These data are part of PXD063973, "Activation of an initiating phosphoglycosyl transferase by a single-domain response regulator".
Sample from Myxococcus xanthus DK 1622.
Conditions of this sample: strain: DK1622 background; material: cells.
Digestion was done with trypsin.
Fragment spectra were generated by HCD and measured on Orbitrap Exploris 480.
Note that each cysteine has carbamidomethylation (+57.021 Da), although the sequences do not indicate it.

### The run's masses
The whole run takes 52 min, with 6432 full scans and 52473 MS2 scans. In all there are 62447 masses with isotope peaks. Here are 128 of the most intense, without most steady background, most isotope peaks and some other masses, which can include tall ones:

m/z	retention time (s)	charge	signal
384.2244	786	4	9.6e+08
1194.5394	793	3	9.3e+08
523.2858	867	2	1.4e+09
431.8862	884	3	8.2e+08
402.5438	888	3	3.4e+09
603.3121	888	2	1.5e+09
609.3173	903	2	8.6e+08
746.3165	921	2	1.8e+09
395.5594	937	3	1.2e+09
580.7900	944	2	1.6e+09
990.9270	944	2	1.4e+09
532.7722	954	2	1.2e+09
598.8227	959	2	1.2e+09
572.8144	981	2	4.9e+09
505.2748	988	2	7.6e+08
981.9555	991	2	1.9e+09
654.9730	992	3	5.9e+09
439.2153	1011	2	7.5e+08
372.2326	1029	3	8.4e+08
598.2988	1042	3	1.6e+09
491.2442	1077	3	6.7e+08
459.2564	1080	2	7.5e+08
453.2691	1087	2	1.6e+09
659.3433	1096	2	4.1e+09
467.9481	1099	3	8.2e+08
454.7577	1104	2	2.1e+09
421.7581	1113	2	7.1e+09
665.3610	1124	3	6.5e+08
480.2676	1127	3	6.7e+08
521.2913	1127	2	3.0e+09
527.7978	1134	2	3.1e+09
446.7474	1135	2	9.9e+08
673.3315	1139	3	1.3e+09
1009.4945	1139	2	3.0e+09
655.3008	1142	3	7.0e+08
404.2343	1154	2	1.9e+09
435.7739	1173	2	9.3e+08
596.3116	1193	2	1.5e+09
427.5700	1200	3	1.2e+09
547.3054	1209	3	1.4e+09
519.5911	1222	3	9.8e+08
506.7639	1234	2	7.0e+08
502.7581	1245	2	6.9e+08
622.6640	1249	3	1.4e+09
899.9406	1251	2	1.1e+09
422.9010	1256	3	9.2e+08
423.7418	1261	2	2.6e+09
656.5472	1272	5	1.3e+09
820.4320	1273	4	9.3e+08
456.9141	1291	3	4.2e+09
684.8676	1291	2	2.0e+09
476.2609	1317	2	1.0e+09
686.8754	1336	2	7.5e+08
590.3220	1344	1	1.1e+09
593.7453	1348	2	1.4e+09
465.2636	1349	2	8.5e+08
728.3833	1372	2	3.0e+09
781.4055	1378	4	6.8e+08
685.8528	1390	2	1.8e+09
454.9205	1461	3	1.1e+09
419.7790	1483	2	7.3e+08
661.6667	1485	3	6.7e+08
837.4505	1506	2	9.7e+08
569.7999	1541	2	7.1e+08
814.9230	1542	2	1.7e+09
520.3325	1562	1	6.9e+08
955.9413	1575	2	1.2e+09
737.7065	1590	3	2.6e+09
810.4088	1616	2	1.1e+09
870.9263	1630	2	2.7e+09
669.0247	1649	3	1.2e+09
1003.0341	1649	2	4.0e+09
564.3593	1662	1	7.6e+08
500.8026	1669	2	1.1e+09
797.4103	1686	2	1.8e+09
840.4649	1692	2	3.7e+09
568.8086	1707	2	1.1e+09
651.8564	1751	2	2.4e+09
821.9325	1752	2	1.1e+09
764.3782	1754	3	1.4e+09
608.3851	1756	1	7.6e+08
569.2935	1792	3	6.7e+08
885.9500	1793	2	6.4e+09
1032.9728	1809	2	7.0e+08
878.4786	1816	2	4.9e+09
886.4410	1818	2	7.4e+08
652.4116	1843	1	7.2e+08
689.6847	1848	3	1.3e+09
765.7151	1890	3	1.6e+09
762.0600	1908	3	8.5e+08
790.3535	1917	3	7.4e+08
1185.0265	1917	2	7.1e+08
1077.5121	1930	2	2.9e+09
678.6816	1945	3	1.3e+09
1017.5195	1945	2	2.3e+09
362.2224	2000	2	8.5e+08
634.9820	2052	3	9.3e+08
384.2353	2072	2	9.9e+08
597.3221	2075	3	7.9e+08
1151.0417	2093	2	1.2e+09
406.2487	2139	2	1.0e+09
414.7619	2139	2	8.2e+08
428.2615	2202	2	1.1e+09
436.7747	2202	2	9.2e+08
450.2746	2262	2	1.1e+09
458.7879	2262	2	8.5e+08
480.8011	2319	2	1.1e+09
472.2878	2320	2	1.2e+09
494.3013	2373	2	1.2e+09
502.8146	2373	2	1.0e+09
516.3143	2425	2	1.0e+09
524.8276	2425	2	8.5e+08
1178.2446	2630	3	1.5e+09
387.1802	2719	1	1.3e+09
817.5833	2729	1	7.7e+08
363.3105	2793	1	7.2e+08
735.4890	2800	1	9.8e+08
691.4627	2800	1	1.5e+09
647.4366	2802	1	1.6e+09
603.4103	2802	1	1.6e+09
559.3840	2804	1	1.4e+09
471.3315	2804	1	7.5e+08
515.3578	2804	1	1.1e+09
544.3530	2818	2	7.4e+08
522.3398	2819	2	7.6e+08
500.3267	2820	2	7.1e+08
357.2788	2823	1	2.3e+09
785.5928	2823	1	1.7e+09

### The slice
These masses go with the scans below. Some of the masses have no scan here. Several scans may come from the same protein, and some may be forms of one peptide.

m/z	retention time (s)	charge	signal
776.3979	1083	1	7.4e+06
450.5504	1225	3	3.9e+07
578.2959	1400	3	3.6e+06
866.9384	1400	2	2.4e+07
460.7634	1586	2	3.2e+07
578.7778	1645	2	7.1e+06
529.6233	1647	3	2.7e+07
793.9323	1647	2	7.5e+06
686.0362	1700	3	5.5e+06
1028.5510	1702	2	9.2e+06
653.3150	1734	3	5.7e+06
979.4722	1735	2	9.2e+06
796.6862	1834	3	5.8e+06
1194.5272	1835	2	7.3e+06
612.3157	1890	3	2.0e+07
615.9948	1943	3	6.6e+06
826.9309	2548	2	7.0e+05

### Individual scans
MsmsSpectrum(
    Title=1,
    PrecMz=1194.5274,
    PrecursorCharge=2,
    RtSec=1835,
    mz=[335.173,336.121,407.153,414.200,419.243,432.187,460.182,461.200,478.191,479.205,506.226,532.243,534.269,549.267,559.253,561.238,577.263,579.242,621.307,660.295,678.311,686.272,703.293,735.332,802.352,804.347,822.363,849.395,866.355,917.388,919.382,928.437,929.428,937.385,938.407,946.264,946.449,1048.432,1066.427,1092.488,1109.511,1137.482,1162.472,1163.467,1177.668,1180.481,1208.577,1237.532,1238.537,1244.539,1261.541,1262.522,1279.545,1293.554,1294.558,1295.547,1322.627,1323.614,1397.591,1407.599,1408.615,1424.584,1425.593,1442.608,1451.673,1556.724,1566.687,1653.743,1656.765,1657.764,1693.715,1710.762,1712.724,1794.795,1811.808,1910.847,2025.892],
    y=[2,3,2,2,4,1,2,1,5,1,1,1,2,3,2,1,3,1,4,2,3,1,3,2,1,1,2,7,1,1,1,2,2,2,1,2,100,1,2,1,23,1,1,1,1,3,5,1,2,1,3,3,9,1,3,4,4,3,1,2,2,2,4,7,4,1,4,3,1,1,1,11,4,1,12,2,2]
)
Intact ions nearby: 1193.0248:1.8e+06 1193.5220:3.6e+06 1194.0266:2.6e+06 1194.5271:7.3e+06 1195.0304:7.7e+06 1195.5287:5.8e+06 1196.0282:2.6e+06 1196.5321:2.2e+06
Call: AAGYDVTGSDENVYPPMSDMLR
Probability: 99%
Alternative assignments: none found
Protein: UDP-N-acetylmuramate:L-alanyl-gamma-D-glutamyl-meso-diaminopimelate ligase (mpl, Q1DB17)
Interpreted peaks:
y(3) 419.243
y(4) 534.269
y(5) 621.307
y(7) 849.395
y(8) 946.449
y(9) 1109.511
y(10) 1208.577
y(11) 1322.627
y(12) 1451.673
y(13) 1566.687
y(14) 1653.743
y(15) 1710.762
y(16) 1811.808
y(17) 1910.847
y(18) 2025.892
b(5) 478.191
b(6) 577.263
b(7) 678.311
b(8) 735.332
b(9) 822.363
b(10) 937.385
b(11) 1066.427
b(12) 1180.481
b(13) 1279.545
b(14) 1442.608
y(8)-H2O 928.437
y(8)-NH3 929.428
y(9)-NH3 1092.488
y(15)-NH3 1693.715
y(16)-NH3 1794.795
b(5)-H2O 460.182
b(6)-H2O 559.253
b(7)-H2O 660.295
b(9)-H2O 804.347
b(10)-H2O 919.382
b(11)-H2O 1048.432
b(12)-H2O 1162.472
b(12)-NH3 1163.467
b(13)-H2O 1261.541
b(13)-NH3 1262.522
b(14)-H2O 1424.584
b(14)-NH3 1425.593
a(6) 549.267
internal GYD 336.121
internal ENVY 506.226

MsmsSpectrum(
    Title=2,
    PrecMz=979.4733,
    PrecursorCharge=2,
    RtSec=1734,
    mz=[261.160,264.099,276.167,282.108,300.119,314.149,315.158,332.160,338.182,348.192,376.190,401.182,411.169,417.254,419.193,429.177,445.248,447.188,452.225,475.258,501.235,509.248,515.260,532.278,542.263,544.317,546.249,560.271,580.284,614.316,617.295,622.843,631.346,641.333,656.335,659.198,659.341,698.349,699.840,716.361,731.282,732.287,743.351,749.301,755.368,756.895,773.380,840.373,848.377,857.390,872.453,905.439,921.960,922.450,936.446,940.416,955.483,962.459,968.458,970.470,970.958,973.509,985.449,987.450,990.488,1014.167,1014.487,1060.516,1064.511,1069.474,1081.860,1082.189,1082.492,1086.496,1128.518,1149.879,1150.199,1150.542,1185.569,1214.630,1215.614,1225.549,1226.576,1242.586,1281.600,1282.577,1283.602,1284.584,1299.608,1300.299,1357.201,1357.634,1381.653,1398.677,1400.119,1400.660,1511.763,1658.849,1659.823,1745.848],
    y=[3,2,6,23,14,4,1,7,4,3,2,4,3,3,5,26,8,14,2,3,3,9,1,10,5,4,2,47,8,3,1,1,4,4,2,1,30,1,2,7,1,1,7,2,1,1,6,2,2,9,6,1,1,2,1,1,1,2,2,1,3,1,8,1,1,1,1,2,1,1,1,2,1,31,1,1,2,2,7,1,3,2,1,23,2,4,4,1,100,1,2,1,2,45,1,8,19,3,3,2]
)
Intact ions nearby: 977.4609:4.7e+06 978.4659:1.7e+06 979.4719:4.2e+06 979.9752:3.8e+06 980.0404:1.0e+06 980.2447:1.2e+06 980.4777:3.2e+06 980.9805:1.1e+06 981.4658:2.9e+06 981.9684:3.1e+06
Call: DPSFLVGGVTQNYAGNYR
Probability: 99%
Alternative assignments: none found
Protein: UDP-N-acetylmuramate:L-alanyl-gamma-D-glutamyl-meso-diaminopimelate ligase (mpl, Q1DB17)
Interpreted peaks:
y(2) 338.182
y(3) 452.225
y(4) 509.248
y(5) 580.284
y(6) 743.351
y(7) 857.390
y(8) 985.449
y(9) 1086.496
y(10) 1185.569
y(11) 1242.586
y(12) 1299.608
y(13) 1398.677
y(13)++ 699.840
y(14) 1511.763
y(16) 1745.848
y(17)++ 921.960
b(3) 300.119
b(4) 447.188
b(5) 560.271
b(6) 659.341
b(7) 716.361
b(8) 773.380
b(9) 872.453
y(9)-NH3 1069.474
y(11)-NH3 1225.549
y(12)-H2O 1281.600
y(12)-NH3 1282.577
y(13)-NH3 1381.653
b(3)-H2O 282.108
b(4)-H2O 429.177
b(5)-H2O 542.263
b(6)-H2O 641.333
b(7)-H2O 698.349
b(8)-H2O 755.368
b(10)-H2O 955.483
a(4) 419.193
a(5) 532.278
a(6) 631.346
p-H2O++ 970.470
p-NH3++ 970.958
internal FL 261.160
internal PSF-H2O 314.149
internal PSF 332.160
internal SFL 348.192
internal PSFL 445.248

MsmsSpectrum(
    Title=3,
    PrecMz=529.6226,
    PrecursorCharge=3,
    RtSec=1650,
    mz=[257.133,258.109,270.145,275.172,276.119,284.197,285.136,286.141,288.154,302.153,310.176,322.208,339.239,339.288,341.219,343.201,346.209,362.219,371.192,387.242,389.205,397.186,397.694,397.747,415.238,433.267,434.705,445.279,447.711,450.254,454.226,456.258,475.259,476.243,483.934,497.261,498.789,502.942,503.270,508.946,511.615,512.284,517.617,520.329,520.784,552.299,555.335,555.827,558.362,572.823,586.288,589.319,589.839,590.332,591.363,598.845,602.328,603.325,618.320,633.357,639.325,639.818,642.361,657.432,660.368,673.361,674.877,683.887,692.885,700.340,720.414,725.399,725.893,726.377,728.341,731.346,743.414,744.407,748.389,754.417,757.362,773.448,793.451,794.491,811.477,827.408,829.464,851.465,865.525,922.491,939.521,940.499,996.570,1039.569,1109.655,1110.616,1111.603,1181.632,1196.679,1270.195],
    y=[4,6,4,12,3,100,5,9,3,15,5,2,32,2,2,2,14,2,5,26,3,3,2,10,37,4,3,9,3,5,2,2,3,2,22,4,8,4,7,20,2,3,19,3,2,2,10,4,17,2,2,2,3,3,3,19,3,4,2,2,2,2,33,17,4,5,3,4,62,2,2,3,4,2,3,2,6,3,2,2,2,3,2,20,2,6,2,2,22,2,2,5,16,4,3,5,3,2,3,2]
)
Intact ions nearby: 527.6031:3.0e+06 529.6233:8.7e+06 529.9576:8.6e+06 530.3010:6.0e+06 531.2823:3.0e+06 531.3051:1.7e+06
Call: TTTSSLMAHVLVAAGK
Probability: 99%
Alternative assignments: none found
Protein: UDP-N-acetylmuramate:L-alanyl-gamma-D-glutamyl-meso-diaminopimelate ligase (mpl, Q1DB17)
Interpreted peaks:
y(3) 275.172
y(4) 346.209
y(5) 445.279
y(6) 558.362
y(7) 657.432
y(8) 794.491
y(8)++ 397.747
y(9) 865.525
y(9)++ 433.267
y(10) 996.570
y(10)++ 498.789
y(11) 1109.655
y(11)++ 555.335
y(12) 1196.679
y(12)++ 598.845
y(13)++ 642.361
y(14)++ 692.885
y(15)++ 743.414
y(12)-H2O++ 589.839
y(12)-NH3++ 590.332
y(13)-H2O++ 633.357
y(14)-H2O++ 683.887
b(3)-H2O 286.141
internal TSS-H2O 258.109
internal SSL-H2O 270.145
internal TSS 276.119
internal LVA 284.197
internal SSL 288.154
internal TSSL 389.205

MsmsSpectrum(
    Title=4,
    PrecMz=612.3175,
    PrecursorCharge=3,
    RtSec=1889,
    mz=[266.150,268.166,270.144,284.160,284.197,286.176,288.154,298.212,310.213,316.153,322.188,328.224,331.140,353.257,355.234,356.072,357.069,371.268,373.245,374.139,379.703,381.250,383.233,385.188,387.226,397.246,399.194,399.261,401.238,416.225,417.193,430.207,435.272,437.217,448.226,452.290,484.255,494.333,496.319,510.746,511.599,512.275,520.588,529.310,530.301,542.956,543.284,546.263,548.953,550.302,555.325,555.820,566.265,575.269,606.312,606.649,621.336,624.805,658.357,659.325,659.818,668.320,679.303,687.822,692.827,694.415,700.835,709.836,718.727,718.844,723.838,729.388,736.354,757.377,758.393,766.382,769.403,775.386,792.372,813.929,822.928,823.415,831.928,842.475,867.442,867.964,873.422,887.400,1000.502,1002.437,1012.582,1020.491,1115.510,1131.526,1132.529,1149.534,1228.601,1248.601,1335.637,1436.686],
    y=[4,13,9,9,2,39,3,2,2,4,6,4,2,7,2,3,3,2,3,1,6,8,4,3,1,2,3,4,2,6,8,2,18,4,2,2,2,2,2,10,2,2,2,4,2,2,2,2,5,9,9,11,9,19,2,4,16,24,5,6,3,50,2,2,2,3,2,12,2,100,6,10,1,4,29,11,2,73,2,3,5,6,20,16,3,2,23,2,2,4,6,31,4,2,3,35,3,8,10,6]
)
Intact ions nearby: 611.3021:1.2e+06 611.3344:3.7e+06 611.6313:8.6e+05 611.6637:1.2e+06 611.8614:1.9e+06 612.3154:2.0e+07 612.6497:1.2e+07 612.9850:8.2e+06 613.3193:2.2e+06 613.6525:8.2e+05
Call: TAILTSVEFDHADIFR
Probability: 99%
Alternative assignments: none found
Protein: UDP-N-acetylmuramate:L-alanyl-gamma-D-glutamyl-meso-diaminopimelate ligase (mpl, Q1DB17)
Interpreted peaks:
y(2) 322.188
y(3) 435.272
y(4) 550.302
y(5) 621.336
y(6) 758.393
y(6)++ 379.703
y(7) 873.422
y(7)++ 437.217
y(8) 1020.491
y(8)++ 510.746
y(9) 1149.534
y(9)++ 575.269
y(10) 1248.601
y(10)++ 624.805
y(11) 1335.637
y(11)++ 668.320
y(12) 1436.686
y(12)++ 718.844
y(13)++ 775.386
y(14)++ 831.928
y(15)++ 867.442
b(3) 286.176
b(4) 399.261
b(13)++ 700.835
b(14)++ 757.377
y(9)-H2O 1131.526
y(9)-H2O++ 566.265
y(12)-H2O++ 709.836
y(13)-H2O++ 766.382
y(14)-H2O++ 822.928
y(14)-NH3++ 823.415
b(3)-H2O 268.166
b(4)-H2O 381.250
a(4) 371.268
p-H2O+++ 606.312
internal TSV-H2O 270.144
internal TSV 288.154
internal AIL 298.212
internal ILT-H2O 310.213
internal SVE 316.153
internal ILT 328.224
internal LTSV 401.238
p-H2O+++ M+1 606.649
y(9)-H2O M+1 1132.529
Likely also present: LPGILAEIPGSR/2 at m/z 611.86, with y(4) 416.225, b(5) 494.333, y(5) 529.310, y(6) 658.357, b(7) 694.415, y(7) 729.388, y(8) 842.475, y(10) 1012.582

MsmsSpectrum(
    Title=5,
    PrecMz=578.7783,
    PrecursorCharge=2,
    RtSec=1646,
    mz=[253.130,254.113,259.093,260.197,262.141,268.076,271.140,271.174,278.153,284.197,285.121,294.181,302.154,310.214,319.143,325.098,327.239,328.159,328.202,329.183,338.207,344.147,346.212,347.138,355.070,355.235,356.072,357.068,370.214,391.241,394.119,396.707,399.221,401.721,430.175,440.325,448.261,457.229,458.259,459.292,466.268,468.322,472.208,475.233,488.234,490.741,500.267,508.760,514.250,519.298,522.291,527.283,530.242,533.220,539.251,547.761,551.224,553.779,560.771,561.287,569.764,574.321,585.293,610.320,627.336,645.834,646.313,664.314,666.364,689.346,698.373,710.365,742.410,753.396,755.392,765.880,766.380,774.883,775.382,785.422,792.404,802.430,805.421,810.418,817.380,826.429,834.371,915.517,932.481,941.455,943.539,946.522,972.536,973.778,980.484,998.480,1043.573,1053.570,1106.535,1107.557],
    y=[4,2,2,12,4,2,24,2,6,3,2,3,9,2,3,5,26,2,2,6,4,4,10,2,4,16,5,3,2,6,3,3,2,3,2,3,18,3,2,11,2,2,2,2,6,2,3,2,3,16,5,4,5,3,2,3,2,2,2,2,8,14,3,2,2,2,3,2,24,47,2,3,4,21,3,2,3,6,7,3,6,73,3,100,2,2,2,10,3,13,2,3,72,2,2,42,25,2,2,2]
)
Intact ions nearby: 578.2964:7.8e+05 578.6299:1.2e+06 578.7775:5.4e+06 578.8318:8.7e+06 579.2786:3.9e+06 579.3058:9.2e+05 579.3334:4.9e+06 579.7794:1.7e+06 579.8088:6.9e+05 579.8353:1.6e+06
Call: GTGMGSFAGMLK
Probability: 99%
Alternative assignments: none found
Protein: UDP-N-acetylmuramate:L-alanyl-gamma-D-glutamyl-meso-diaminopimelate ligase (mpl, Q1DB17)
Interpreted peaks:
y(2) 260.197
y(3) 391.241
y(4) 448.261
y(5) 519.298
y(6) 666.364
y(7) 753.396
y(8) 810.418
y(9) 941.455
y(10) 998.480
b(4) 347.138
y(8)-H2O 792.404
y(8)-H2O++ 396.707
y(10)-H2O++ 490.741
a(4) 319.143
internal GML 302.154

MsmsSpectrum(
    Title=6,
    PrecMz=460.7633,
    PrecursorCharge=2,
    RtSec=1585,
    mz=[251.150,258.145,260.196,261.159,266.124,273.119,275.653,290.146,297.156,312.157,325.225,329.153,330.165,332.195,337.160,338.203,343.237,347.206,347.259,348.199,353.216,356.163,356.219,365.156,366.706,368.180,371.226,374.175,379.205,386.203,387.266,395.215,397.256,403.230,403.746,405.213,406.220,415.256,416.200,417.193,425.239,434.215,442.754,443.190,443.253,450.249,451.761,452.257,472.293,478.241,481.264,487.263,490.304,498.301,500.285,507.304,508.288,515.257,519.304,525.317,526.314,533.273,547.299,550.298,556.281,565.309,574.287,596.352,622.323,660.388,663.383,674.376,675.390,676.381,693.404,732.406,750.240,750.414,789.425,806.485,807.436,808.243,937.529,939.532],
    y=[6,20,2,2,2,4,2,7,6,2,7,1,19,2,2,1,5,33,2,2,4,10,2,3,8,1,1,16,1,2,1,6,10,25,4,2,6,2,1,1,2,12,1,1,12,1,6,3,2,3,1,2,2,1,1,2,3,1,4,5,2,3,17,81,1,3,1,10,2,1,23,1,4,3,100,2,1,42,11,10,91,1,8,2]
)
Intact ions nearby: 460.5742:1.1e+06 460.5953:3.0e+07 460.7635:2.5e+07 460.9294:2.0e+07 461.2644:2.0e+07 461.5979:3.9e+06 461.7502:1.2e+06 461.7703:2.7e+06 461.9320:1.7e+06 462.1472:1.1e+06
Call: LGSLFLDR
Probability: 99%
Alternative assignments: none found
Protein: UDP-N-acetylmuramate:L-alanyl-gamma-D-glutamyl-meso-diaminopimelate ligase (mpl, Q1DB17)
Interpreted peaks:
y(2) 290.146
y(3) 403.230
y(4) 550.298
y(4)++ 275.653
y(5) 663.383
y(5)++ 332.195
y(6) 750.414
y(7) 807.436
b(3) 258.145
b(4) 371.226
y(2)-NH3 273.119
y(3)-NH3 386.203
y(4)-NH3 533.273
y(6)-H2O 732.406
y(6)-H2O++ 366.706
y(7)-H2O 789.425
y(7)-H2O++ 395.215
b(4)-H2O 353.216
b(5)-H2O 500.285
a(4) 343.237
p-H2O++ 451.761
internal LF 261.159
internal GSLF 405.213

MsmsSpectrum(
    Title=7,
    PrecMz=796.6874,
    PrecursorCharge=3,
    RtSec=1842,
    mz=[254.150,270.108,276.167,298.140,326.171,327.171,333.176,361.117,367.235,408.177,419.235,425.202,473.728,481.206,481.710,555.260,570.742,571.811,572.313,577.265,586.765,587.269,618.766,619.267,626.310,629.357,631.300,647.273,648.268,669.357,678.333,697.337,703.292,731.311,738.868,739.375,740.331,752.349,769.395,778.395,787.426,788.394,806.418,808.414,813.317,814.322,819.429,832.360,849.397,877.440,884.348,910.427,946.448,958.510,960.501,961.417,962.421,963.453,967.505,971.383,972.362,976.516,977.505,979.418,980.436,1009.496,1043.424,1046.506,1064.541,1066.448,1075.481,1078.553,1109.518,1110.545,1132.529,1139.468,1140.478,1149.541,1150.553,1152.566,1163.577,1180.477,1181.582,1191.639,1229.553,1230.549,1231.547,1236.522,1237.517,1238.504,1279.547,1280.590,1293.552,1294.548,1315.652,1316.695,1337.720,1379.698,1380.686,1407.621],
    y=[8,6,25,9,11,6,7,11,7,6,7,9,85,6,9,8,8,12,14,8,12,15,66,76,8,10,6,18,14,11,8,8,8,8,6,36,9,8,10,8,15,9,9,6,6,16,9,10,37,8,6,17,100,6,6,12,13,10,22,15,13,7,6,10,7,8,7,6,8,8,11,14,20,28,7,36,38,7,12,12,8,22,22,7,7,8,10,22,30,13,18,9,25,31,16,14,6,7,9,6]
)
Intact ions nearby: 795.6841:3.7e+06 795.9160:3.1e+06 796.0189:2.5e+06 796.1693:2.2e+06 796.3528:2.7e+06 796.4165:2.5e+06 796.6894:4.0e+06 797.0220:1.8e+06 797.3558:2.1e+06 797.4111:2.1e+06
The same neutral mass as scan 1, at another charge and at about the same time. The peaks in common include scan 1's b(6), b(12), b(13), y(7), y(8) and y(9).
Call: AAGYDVTGSDENVYPPMSDMLR
Probability: 90%
Alternative assignments: none found
Protein: UDP-N-acetylmuramate:L-alanyl-gamma-D-glutamyl-meso-diaminopimelate ligase (mpl, Q1DB17)
Interpreted peaks:
y(6) 752.349
y(7) 849.397
y(7)++ 425.202
y(8) 946.448
y(8)++ 473.728
y(9) 1109.518
y(9)++ 555.260
b(6) 577.265
b(12) 1180.477
b(13) 1279.547
Likely also present: ACEAEGLTFIGPPASAM(ox)DSMGEK/3 at m/z 795.68, with y(3) 333.176, b(3) 361.117, y(7) 813.317, y(8) 884.348, y(9) 971.383, b(9) 979.418, y(11) 1139.468, y(12) 1236.522, y(13) 1293.552

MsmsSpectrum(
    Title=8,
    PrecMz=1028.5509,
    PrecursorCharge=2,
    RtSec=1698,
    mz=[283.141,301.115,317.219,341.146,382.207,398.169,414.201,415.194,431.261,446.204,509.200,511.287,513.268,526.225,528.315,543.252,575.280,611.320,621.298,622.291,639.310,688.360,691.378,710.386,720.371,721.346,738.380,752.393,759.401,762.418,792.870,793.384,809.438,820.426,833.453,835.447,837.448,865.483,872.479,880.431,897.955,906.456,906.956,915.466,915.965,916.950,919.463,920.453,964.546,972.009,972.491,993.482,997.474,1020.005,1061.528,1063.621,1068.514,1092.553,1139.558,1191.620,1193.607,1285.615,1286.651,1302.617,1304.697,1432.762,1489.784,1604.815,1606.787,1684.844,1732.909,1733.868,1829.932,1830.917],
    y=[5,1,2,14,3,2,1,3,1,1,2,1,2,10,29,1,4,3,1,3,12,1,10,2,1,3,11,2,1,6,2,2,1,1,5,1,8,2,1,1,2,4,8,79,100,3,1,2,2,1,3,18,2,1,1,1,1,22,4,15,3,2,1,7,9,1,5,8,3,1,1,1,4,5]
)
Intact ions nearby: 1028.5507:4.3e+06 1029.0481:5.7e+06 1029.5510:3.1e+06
Call: LIPQDGQLVVCAAYPNAVK
Probability: 99%
Alternative assignments: none found
Protein: UDP-N-acetylmuramate:L-alanyl-gamma-D-glutamyl-meso-diaminopimelate ligase (mpl, Q1DB17)
Interpreted peaks:
y(3) 317.219
y(4) 431.261
y(5) 528.315
y(6) 691.378
y(7) 762.418
y(8) 833.453
y(9) 993.482
y(10) 1092.553
y(11) 1191.620
y(12) 1304.697
y(13) 1432.762
y(14) 1489.784
y(15) 1604.815
y(17) 1829.932
y(17)++ 915.466
y(18)++ 972.009
b(7) 752.393
b(8) 865.483
b(9) 964.546
b(10) 1063.621
y(5)-NH3 511.287
y(17)-H2O++ 906.456
y(17)-NH3++ 906.956
internal PNA 283.141
internal QDG 301.115
internal PQD 341.146
internal PNAV 382.207
internal PQDG 398.169
internal DGQL 414.201
internal AYPN 446.204
internal PQDGQ 526.225
internal PQDGQL 639.310
y(17)++ M+1 915.965
Likely also present: SLAEPGQGTATSCDPSSFESQQATCNTDSNLLAIPESSR/4 at m/z 1029.21, with y(5) 575.280, y(6) 688.360, y(7) 759.401, y(8) 872.479

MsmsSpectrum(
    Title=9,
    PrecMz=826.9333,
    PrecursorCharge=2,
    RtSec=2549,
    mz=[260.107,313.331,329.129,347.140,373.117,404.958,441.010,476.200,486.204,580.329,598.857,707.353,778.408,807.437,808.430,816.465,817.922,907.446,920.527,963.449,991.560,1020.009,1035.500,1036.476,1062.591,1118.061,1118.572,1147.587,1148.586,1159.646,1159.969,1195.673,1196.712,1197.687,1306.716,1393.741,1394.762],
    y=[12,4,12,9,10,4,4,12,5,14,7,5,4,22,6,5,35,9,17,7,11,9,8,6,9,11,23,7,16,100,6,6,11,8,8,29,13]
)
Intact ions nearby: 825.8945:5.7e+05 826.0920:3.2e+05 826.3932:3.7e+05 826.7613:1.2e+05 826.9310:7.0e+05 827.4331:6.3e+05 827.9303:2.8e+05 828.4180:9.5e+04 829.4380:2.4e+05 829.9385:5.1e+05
Call: QMSFPAALGSLFLDR
Probability: 90%
Alternative assignments: none found
Protein: UDP-N-acetylmuramate:L-alanyl-gamma-D-glutamyl-meso-diaminopimelate ligase (mpl, Q1DB17)
Interpreted peaks:
y(7) 807.437
y(8) 920.527
y(9) 991.560
y(10) 1062.591
y(11) 1159.646
y(11)++ 580.329
y(12) 1306.716
y(13) 1393.741
b(2) 260.107
b(3) 347.140
b(3)-H2O 329.129
b(4)-H2O 476.200
p-H2O++ 817.922

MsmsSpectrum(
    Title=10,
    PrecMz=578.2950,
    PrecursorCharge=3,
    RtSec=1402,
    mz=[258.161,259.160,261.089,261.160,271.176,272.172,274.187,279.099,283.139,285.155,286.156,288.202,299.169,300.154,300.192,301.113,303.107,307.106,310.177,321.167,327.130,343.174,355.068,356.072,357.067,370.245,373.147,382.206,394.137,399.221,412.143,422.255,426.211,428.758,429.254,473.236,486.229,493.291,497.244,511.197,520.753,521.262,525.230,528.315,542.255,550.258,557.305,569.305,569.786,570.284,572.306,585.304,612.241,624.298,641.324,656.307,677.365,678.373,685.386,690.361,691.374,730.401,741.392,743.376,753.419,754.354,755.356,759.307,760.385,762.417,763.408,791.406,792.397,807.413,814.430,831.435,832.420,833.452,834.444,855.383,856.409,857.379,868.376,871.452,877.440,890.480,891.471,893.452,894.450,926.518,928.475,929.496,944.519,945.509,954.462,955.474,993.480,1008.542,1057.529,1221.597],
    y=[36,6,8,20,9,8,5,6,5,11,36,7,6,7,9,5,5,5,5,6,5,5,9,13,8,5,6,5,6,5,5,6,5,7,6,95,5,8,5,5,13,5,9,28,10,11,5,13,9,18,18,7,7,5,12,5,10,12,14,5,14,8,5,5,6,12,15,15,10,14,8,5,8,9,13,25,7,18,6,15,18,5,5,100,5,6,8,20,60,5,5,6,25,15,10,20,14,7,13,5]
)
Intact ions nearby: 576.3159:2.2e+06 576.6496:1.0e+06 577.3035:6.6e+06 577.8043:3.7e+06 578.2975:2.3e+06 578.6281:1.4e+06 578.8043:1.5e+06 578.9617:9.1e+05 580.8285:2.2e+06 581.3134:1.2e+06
Against scan 8, the neutral mass is about 323.22 Da lighter. Recurring here: scan 8's y(5), y(6), y(7), y(8) and y(9). Moved by the same mass: that scan's b(8) to 542.255 (b(5) here), b(9) to 641.324 (b(6) here).
Call: QDGQLVVCAAYPNAVK
Probability: 90%
Alternative assignments: none found
Protein: UDP-N-acetylmuramate:L-alanyl-gamma-D-glutamyl-meso-diaminopimelate ligase (mpl, Q1DB17)
Interpreted peaks:
y(5) 528.315
y(6) 691.374
y(7) 762.417
y(8) 833.452
y(9) 993.480
y(9)++ 497.244
b(3) 301.113
b(5) 542.255
b(6) 641.324
y(3)-NH3 300.192
b(4)-NH3 412.143
b(5)-NH3 525.230
b(6)-NH3 624.298

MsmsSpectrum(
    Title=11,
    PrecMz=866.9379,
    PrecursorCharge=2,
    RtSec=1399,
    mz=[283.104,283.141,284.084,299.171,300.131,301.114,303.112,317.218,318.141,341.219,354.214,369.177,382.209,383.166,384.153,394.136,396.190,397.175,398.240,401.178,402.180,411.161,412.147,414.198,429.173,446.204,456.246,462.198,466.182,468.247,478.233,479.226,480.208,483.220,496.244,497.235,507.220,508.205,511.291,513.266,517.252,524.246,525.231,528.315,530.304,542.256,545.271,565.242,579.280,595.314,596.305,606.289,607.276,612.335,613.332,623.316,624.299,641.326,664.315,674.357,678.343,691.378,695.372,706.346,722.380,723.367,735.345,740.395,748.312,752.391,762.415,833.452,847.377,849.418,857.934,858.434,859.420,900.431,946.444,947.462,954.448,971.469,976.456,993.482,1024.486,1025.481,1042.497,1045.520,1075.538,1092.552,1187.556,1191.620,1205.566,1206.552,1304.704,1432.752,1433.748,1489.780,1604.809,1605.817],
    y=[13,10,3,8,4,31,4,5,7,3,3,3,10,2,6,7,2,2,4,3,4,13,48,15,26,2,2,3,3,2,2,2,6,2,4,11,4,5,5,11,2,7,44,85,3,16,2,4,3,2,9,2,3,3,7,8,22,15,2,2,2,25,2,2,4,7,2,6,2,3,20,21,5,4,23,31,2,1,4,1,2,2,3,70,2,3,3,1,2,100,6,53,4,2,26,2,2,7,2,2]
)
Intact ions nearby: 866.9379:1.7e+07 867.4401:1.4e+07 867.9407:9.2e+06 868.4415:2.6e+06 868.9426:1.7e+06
Same neutral mass as scan 10, in a different charge state and at about the same time. Recurring here: that scan's b(3), b(5), b(6), y(5), y(6), y(7), y(8) and y(9).
Call: QDGQLVVCAAYPNAVK
Probability: 99%
Alternative assignments: none found
Protein: UDP-N-acetylmuramate:L-alanyl-gamma-D-glutamyl-meso-diaminopimelate ligase (mpl, Q1DB17)
Interpreted peaks:
y(3) 317.218
y(5) 528.315
y(6) 691.378
y(7) 762.415
y(8) 833.452
y(9) 993.482
y(10) 1092.552
y(11) 1191.620
y(12) 1304.704
y(13) 1432.752
y(14) 1489.780
y(15) 1604.809
b(3) 301.114
b(4) 429.173
b(5) 542.256
b(6) 641.326
b(7) 740.395
b(8) 900.431
b(9) 971.469
b(10) 1042.497
b(11) 1205.566
y(5)-NH3 511.291
y(6)-NH3 674.357
y(9)-NH3 976.456
b(3)-H2O 283.104
b(4)-H2O 411.161
b(4)-NH3 412.147
b(5)-H2O 524.246
b(5)-NH3 525.231
b(6)-H2O 623.316
b(6)-NH3 624.299
b(7)-H2O 722.380
b(7)-NH3 723.367
b(10)-H2O 1024.486
b(10)-NH3 1025.481
b(11)-H2O 1187.556
a(4) 401.178
a(6) 613.332
p-H2O++ 857.934
internal PNA 283.141
internal GQL 299.171
internal CAA 303.112
internal QLV 341.219
internal PNAV 382.209
internal GQLV 398.240
internal VCAA 402.180
internal DGQL 414.198
internal AYPN 446.204
p-H2O++ M+1 858.434
y(13) M+1 1433.748
y(15) M+1 1605.817

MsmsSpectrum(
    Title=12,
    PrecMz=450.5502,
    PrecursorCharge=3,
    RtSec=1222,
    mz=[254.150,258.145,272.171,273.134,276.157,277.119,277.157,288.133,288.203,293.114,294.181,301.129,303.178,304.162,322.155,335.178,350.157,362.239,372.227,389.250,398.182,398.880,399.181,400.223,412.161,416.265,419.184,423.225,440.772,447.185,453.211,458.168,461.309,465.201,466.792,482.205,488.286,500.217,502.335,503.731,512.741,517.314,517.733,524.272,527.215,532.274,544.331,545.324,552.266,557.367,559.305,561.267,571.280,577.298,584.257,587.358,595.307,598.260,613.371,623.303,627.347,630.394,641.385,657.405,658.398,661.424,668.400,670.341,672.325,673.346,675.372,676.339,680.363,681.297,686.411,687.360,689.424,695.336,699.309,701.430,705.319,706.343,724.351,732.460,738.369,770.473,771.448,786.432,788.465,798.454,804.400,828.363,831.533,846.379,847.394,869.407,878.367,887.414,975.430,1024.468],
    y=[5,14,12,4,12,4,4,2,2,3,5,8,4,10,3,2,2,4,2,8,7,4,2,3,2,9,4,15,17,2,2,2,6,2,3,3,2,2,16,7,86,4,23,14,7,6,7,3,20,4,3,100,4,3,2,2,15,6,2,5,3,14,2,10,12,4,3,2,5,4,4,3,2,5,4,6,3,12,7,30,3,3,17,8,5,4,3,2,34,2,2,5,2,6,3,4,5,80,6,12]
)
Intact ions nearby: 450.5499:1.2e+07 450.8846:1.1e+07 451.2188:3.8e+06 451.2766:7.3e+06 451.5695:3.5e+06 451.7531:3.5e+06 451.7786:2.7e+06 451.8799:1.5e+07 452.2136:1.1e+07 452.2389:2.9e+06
Call: DLPHYEATFEK
Probability: 99%
Alternative assignments: none found
Protein: UDP-N-acetylmuramate:L-alanyl-gamma-D-glutamyl-meso-diaminopimelate ligase (mpl, Q1DB17)
Interpreted peaks:
y(2) 276.157
y(3) 423.225
y(4) 524.272
y(5) 595.307
y(6) 724.351
y(7) 887.414
y(8) 1024.468
y(8)++ 512.741
y(9)++ 561.267
y(2)-H2O 258.145
y(5)-H2O 577.298
y(6)-H2O 706.343
y(7)-H2O 869.407
y(8)-H2O++ 503.731
y(9)-H2O++ 552.266
internal HY-CO 273.134
internal FE 277.119
internal YE 293.114
internal HY 301.129
internal PHY 398.182
internal YEAT 465.201
internal PHYEA 598.260
internal PHYEAT 699.309
Likely also present: LSAQLLTR/2 at m/z 451.28, with y(3) 389.250, y(4) 502.335, y(5) 630.394, y(6) 701.430, y(7) 788.465

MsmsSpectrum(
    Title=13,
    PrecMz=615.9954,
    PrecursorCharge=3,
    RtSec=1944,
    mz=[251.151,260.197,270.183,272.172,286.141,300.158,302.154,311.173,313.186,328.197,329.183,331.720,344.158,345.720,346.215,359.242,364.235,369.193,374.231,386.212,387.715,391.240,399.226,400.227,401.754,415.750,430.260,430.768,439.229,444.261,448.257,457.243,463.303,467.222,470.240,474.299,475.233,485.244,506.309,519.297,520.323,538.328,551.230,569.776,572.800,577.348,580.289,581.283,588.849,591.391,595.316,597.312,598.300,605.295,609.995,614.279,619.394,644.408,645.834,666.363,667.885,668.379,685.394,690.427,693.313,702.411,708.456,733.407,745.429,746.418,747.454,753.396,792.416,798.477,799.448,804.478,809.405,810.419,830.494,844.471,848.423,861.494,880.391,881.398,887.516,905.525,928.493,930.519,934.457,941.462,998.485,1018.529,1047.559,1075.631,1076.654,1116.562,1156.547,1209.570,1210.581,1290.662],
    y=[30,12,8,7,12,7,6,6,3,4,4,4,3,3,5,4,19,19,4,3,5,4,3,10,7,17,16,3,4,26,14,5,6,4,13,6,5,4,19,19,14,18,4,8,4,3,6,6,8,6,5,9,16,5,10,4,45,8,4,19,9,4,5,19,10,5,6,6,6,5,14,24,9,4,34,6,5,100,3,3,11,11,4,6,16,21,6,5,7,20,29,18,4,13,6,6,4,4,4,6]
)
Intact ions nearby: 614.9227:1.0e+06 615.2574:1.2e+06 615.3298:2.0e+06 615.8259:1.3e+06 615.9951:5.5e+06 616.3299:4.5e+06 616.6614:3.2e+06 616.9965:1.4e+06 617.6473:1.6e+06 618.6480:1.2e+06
Relative to scan 5, the neutral mass is about 689.42 Da heavier. The peaks in common include that scan's y(3), y(4), y(5), y(6), y(7), y(8), y(9) and y(10).
Call: IHLVGVAGTGMGSFAGMLK
Probability: 99%
Alternative assignments: none found
Protein: UDP-N-acetylmuramate:L-alanyl-gamma-D-glutamyl-meso-diaminopimelate ligase (mpl, Q1DB17)
Interpreted peaks:
y(2) 260.197
y(3) 391.240
y(4) 448.257
y(5) 519.297
y(6) 666.363
y(7) 753.396
y(8) 810.419
y(9) 941.462
y(10) 998.485
y(12) 1156.547
b(2) 251.151
b(3) 364.235
b(4) 463.303
b(5) 520.323
b(6) 619.394
b(7) 690.427
b(7)++ 345.720
b(8) 747.454
b(8)++ 374.231
b(10) 905.525
y(8)-H2O 792.416
y(12)-H2O++ 569.776
y(13)-H2O 1209.570
y(13)-NH3 1210.581
y(13)-H2O++ 605.295
b(9)-H2O 830.494
b(9)-H2O++ 415.750
b(10)-H2O 887.516
b(10)-H2O++ 444.261
p-H2O+++ 609.995
internal LVG 270.183
internal GML 302.154
internal VAGT 329.183

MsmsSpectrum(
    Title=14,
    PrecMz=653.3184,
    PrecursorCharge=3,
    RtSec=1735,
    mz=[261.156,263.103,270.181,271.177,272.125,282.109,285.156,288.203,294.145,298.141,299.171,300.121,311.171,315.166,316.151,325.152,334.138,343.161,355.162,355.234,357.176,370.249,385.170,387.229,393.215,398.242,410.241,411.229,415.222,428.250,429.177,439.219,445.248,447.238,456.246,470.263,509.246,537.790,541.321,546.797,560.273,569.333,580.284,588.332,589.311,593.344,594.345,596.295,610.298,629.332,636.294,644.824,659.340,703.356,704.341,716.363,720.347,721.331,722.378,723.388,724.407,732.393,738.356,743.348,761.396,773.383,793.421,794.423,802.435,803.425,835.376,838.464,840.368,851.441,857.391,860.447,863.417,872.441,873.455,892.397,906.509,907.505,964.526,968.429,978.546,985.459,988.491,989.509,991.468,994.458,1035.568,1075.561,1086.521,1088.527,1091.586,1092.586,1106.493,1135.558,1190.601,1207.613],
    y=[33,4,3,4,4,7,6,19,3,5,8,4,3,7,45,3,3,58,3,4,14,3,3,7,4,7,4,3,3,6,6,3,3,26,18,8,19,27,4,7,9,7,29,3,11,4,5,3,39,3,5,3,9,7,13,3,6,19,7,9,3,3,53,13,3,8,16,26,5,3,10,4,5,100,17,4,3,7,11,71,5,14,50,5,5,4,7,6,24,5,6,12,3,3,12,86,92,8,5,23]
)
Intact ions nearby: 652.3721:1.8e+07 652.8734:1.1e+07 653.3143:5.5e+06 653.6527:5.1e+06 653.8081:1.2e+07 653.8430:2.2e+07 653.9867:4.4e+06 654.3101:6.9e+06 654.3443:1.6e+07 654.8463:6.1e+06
The same neutral mass as scan 2, in a different charge state and at about the same time. The peaks in common include that scan's b(6), b(7), b(8), y(4), y(5), y(6), y(7) and y(8).
Call: DPSFLVGGVTQNYAGNYR
Probability: 90%
Alternative assignments: none found
Protein: UDP-N-acetylmuramate:L-alanyl-gamma-D-glutamyl-meso-diaminopimelate ligase (mpl, Q1DB17)
Interpreted peaks:
y(4) 509.246
y(5) 580.284
y(6) 743.348
y(7) 857.391
y(8) 985.459
b(3) 300.121
b(5) 560.273
b(6) 659.340
b(7) 716.363
b(8) 773.383
y(7)-NH3 840.368
y(8)-NH3 968.429
b(3)-H2O 282.109
b(4)-H2O 429.177
a(3) 272.125
Likely also present: VDQLLQYWGGK/2 at m/z 653.84, with y(3) 261.156, b(3) 343.161, y(4) 447.238, b(4) 456.246, b(5) 569.333, y(5) 610.298, y(6) 738.356, y(7) 851.441, b(7) 860.447, y(8) 964.526, y(9) 1092.586, y(10) 1207.613

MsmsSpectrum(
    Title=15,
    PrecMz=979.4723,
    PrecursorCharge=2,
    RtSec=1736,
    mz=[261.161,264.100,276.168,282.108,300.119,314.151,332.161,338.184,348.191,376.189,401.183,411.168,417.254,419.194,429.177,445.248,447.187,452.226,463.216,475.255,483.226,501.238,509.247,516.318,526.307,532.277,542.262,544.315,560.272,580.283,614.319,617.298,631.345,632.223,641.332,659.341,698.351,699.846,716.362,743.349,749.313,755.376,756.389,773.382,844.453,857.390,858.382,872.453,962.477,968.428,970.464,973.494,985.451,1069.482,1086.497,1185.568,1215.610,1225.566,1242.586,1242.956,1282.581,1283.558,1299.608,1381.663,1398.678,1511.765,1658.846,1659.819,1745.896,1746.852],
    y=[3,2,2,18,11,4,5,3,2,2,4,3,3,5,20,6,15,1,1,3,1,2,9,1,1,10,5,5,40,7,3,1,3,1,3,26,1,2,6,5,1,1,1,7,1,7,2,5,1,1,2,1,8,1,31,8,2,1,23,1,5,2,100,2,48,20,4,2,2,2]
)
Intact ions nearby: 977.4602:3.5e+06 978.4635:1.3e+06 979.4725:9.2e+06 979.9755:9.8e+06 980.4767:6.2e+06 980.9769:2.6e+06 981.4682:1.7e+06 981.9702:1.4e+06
Same precursor as scan 2 and at about the same time. Shared peaks include that scan's y(8), y(9), y(10), y(11), y(12), y(13), y(13)++ and y(14).
Call: DPSFLVGGVTQNYAGNYR
Probability: 99%
Alternative assignments: none found
Protein: UDP-N-acetylmuramate:L-alanyl-gamma-D-glutamyl-meso-diaminopimelate ligase (mpl, Q1DB17)
Interpreted peaks:
y(2) 338.184
y(3) 452.226
y(4) 509.247
y(5) 580.283
y(6) 743.349
y(7) 857.390
y(8) 985.451
y(9) 1086.497
y(10) 1185.568
y(11) 1242.586
y(12) 1299.608
y(13) 1398.678
y(13)++ 699.846
y(14) 1511.765
y(14)++ 756.389
y(15) 1658.846
b(3) 300.119
b(4) 447.187
b(5) 560.272
b(6) 659.341
b(7) 716.362
b(8) 773.382
b(9) 872.453
b(10) 973.494
b(12) 1215.610
y(8)-NH3 968.428
y(11)-NH3 1225.566
y(12)-NH3 1282.581
y(13)-NH3 1381.663
b(3)-H2O 282.108
b(4)-H2O 429.177
b(5)-H2O 542.262
b(6)-H2O 641.332
b(7)-H2O 698.351
b(8)-H2O 755.376
a(4) 419.194
a(5) 532.277
a(6) 631.345
a(9) 844.453
p-H2O++ 970.464
internal FL 261.161
internal PSF-H2O 314.151
internal PSF 332.161
internal SFL 348.191
internal PSFL 445.248
internal PSFLV 544.315

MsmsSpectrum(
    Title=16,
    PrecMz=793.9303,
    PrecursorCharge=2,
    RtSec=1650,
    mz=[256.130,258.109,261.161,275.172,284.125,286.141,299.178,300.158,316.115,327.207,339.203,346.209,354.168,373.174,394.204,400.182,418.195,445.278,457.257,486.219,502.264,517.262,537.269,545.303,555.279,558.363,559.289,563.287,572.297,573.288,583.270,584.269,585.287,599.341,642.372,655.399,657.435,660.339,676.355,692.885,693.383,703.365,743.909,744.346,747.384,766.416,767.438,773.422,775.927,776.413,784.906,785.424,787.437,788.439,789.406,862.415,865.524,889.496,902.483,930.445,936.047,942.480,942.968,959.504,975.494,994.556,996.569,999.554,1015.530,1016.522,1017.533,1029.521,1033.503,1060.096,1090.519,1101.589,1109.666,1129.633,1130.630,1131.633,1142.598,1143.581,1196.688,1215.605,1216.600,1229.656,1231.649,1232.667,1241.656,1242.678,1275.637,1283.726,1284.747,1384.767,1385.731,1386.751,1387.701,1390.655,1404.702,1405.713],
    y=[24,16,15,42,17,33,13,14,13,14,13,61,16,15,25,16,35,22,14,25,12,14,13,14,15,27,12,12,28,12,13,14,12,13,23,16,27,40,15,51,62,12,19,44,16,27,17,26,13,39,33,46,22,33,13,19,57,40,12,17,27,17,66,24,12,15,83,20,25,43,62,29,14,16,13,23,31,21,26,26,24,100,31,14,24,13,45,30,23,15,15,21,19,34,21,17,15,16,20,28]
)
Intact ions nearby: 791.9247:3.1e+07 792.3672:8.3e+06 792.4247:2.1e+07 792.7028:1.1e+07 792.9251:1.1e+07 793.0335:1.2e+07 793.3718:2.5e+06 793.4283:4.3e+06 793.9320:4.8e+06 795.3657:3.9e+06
Same neutral mass as scan 3, in a different charge state and at about the same time. The peaks in common include scan 3's y(6), y(7), y(9), y(10), y(11), y(12), y(13)++ and y(14)++.
Call: TTTSSLMAHVLVAAGK
Probability: 99%
Alternative assignments: none found
Protein: UDP-N-acetylmuramate:L-alanyl-gamma-D-glutamyl-meso-diaminopimelate ligase (mpl, Q1DB17)
Interpreted peaks:
y(3) 275.172
y(4) 346.209
y(5) 445.278
y(6) 558.363
y(7) 657.435
y(9) 865.524
y(10) 996.569
y(11) 1109.666
y(12) 1196.688
y(13) 1283.726
y(13)++ 642.372
y(14) 1384.767
y(14)++ 692.885
b(9) 930.445
b(10) 1029.521
b(11) 1142.598
b(12) 1241.656
b(3)-H2O 286.141
b(4)-H2O 373.174
b(6)-H2O 573.288
p-NH3++ 785.424
y(14)++ M+1 693.383

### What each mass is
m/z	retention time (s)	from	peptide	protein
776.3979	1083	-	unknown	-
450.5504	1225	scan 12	DLPHYEATFEK	mpl
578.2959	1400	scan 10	QDGQLVVCAAYPNAVK	mpl
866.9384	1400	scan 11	QDGQLVVCAAYPNAVK	mpl
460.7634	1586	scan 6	LGSLFLDR	mpl
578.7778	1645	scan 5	GTGMGSFAGMLK	mpl
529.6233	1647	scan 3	TTTSSLMAHVLVAAGK	mpl
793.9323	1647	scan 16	TTTSSLMAHVLVAAGK	mpl
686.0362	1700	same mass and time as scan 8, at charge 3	LIPQDGQLVVCAAYPNAVK	mpl
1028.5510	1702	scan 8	LIPQDGQLVVCAAYPNAVK	mpl
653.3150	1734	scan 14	DPSFLVGGVTQNYAGNYR	mpl
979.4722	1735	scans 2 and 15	DPSFLVGGVTQNYAGNYR	mpl
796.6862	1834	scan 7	AAGYDVTGSDENVYPPMSDMLR	mpl
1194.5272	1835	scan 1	AAGYDVTGSDENVYPPMSDMLR	mpl
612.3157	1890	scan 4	TAILTSVEFDHADIFR	mpl
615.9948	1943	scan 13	IHLVGVAGTGMGSFAGMLK	mpl
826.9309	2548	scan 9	QMSFPAALGSLFLDR	mpl

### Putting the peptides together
- Scans 1, 2, 3, 4, 5, 6, 7, 8, 9, 10, 11, 12, 13, 14, 15 and 16: 11 peptides of UDP-N-acetylmuramate:L-alanyl-gamma-D-glutamyl-meso-diaminopimelate ligase (mpl, Q1DB17). These scans cover residues 4-44, 90-104, 117-150, 182-208 and 212-230 of its 474 residues.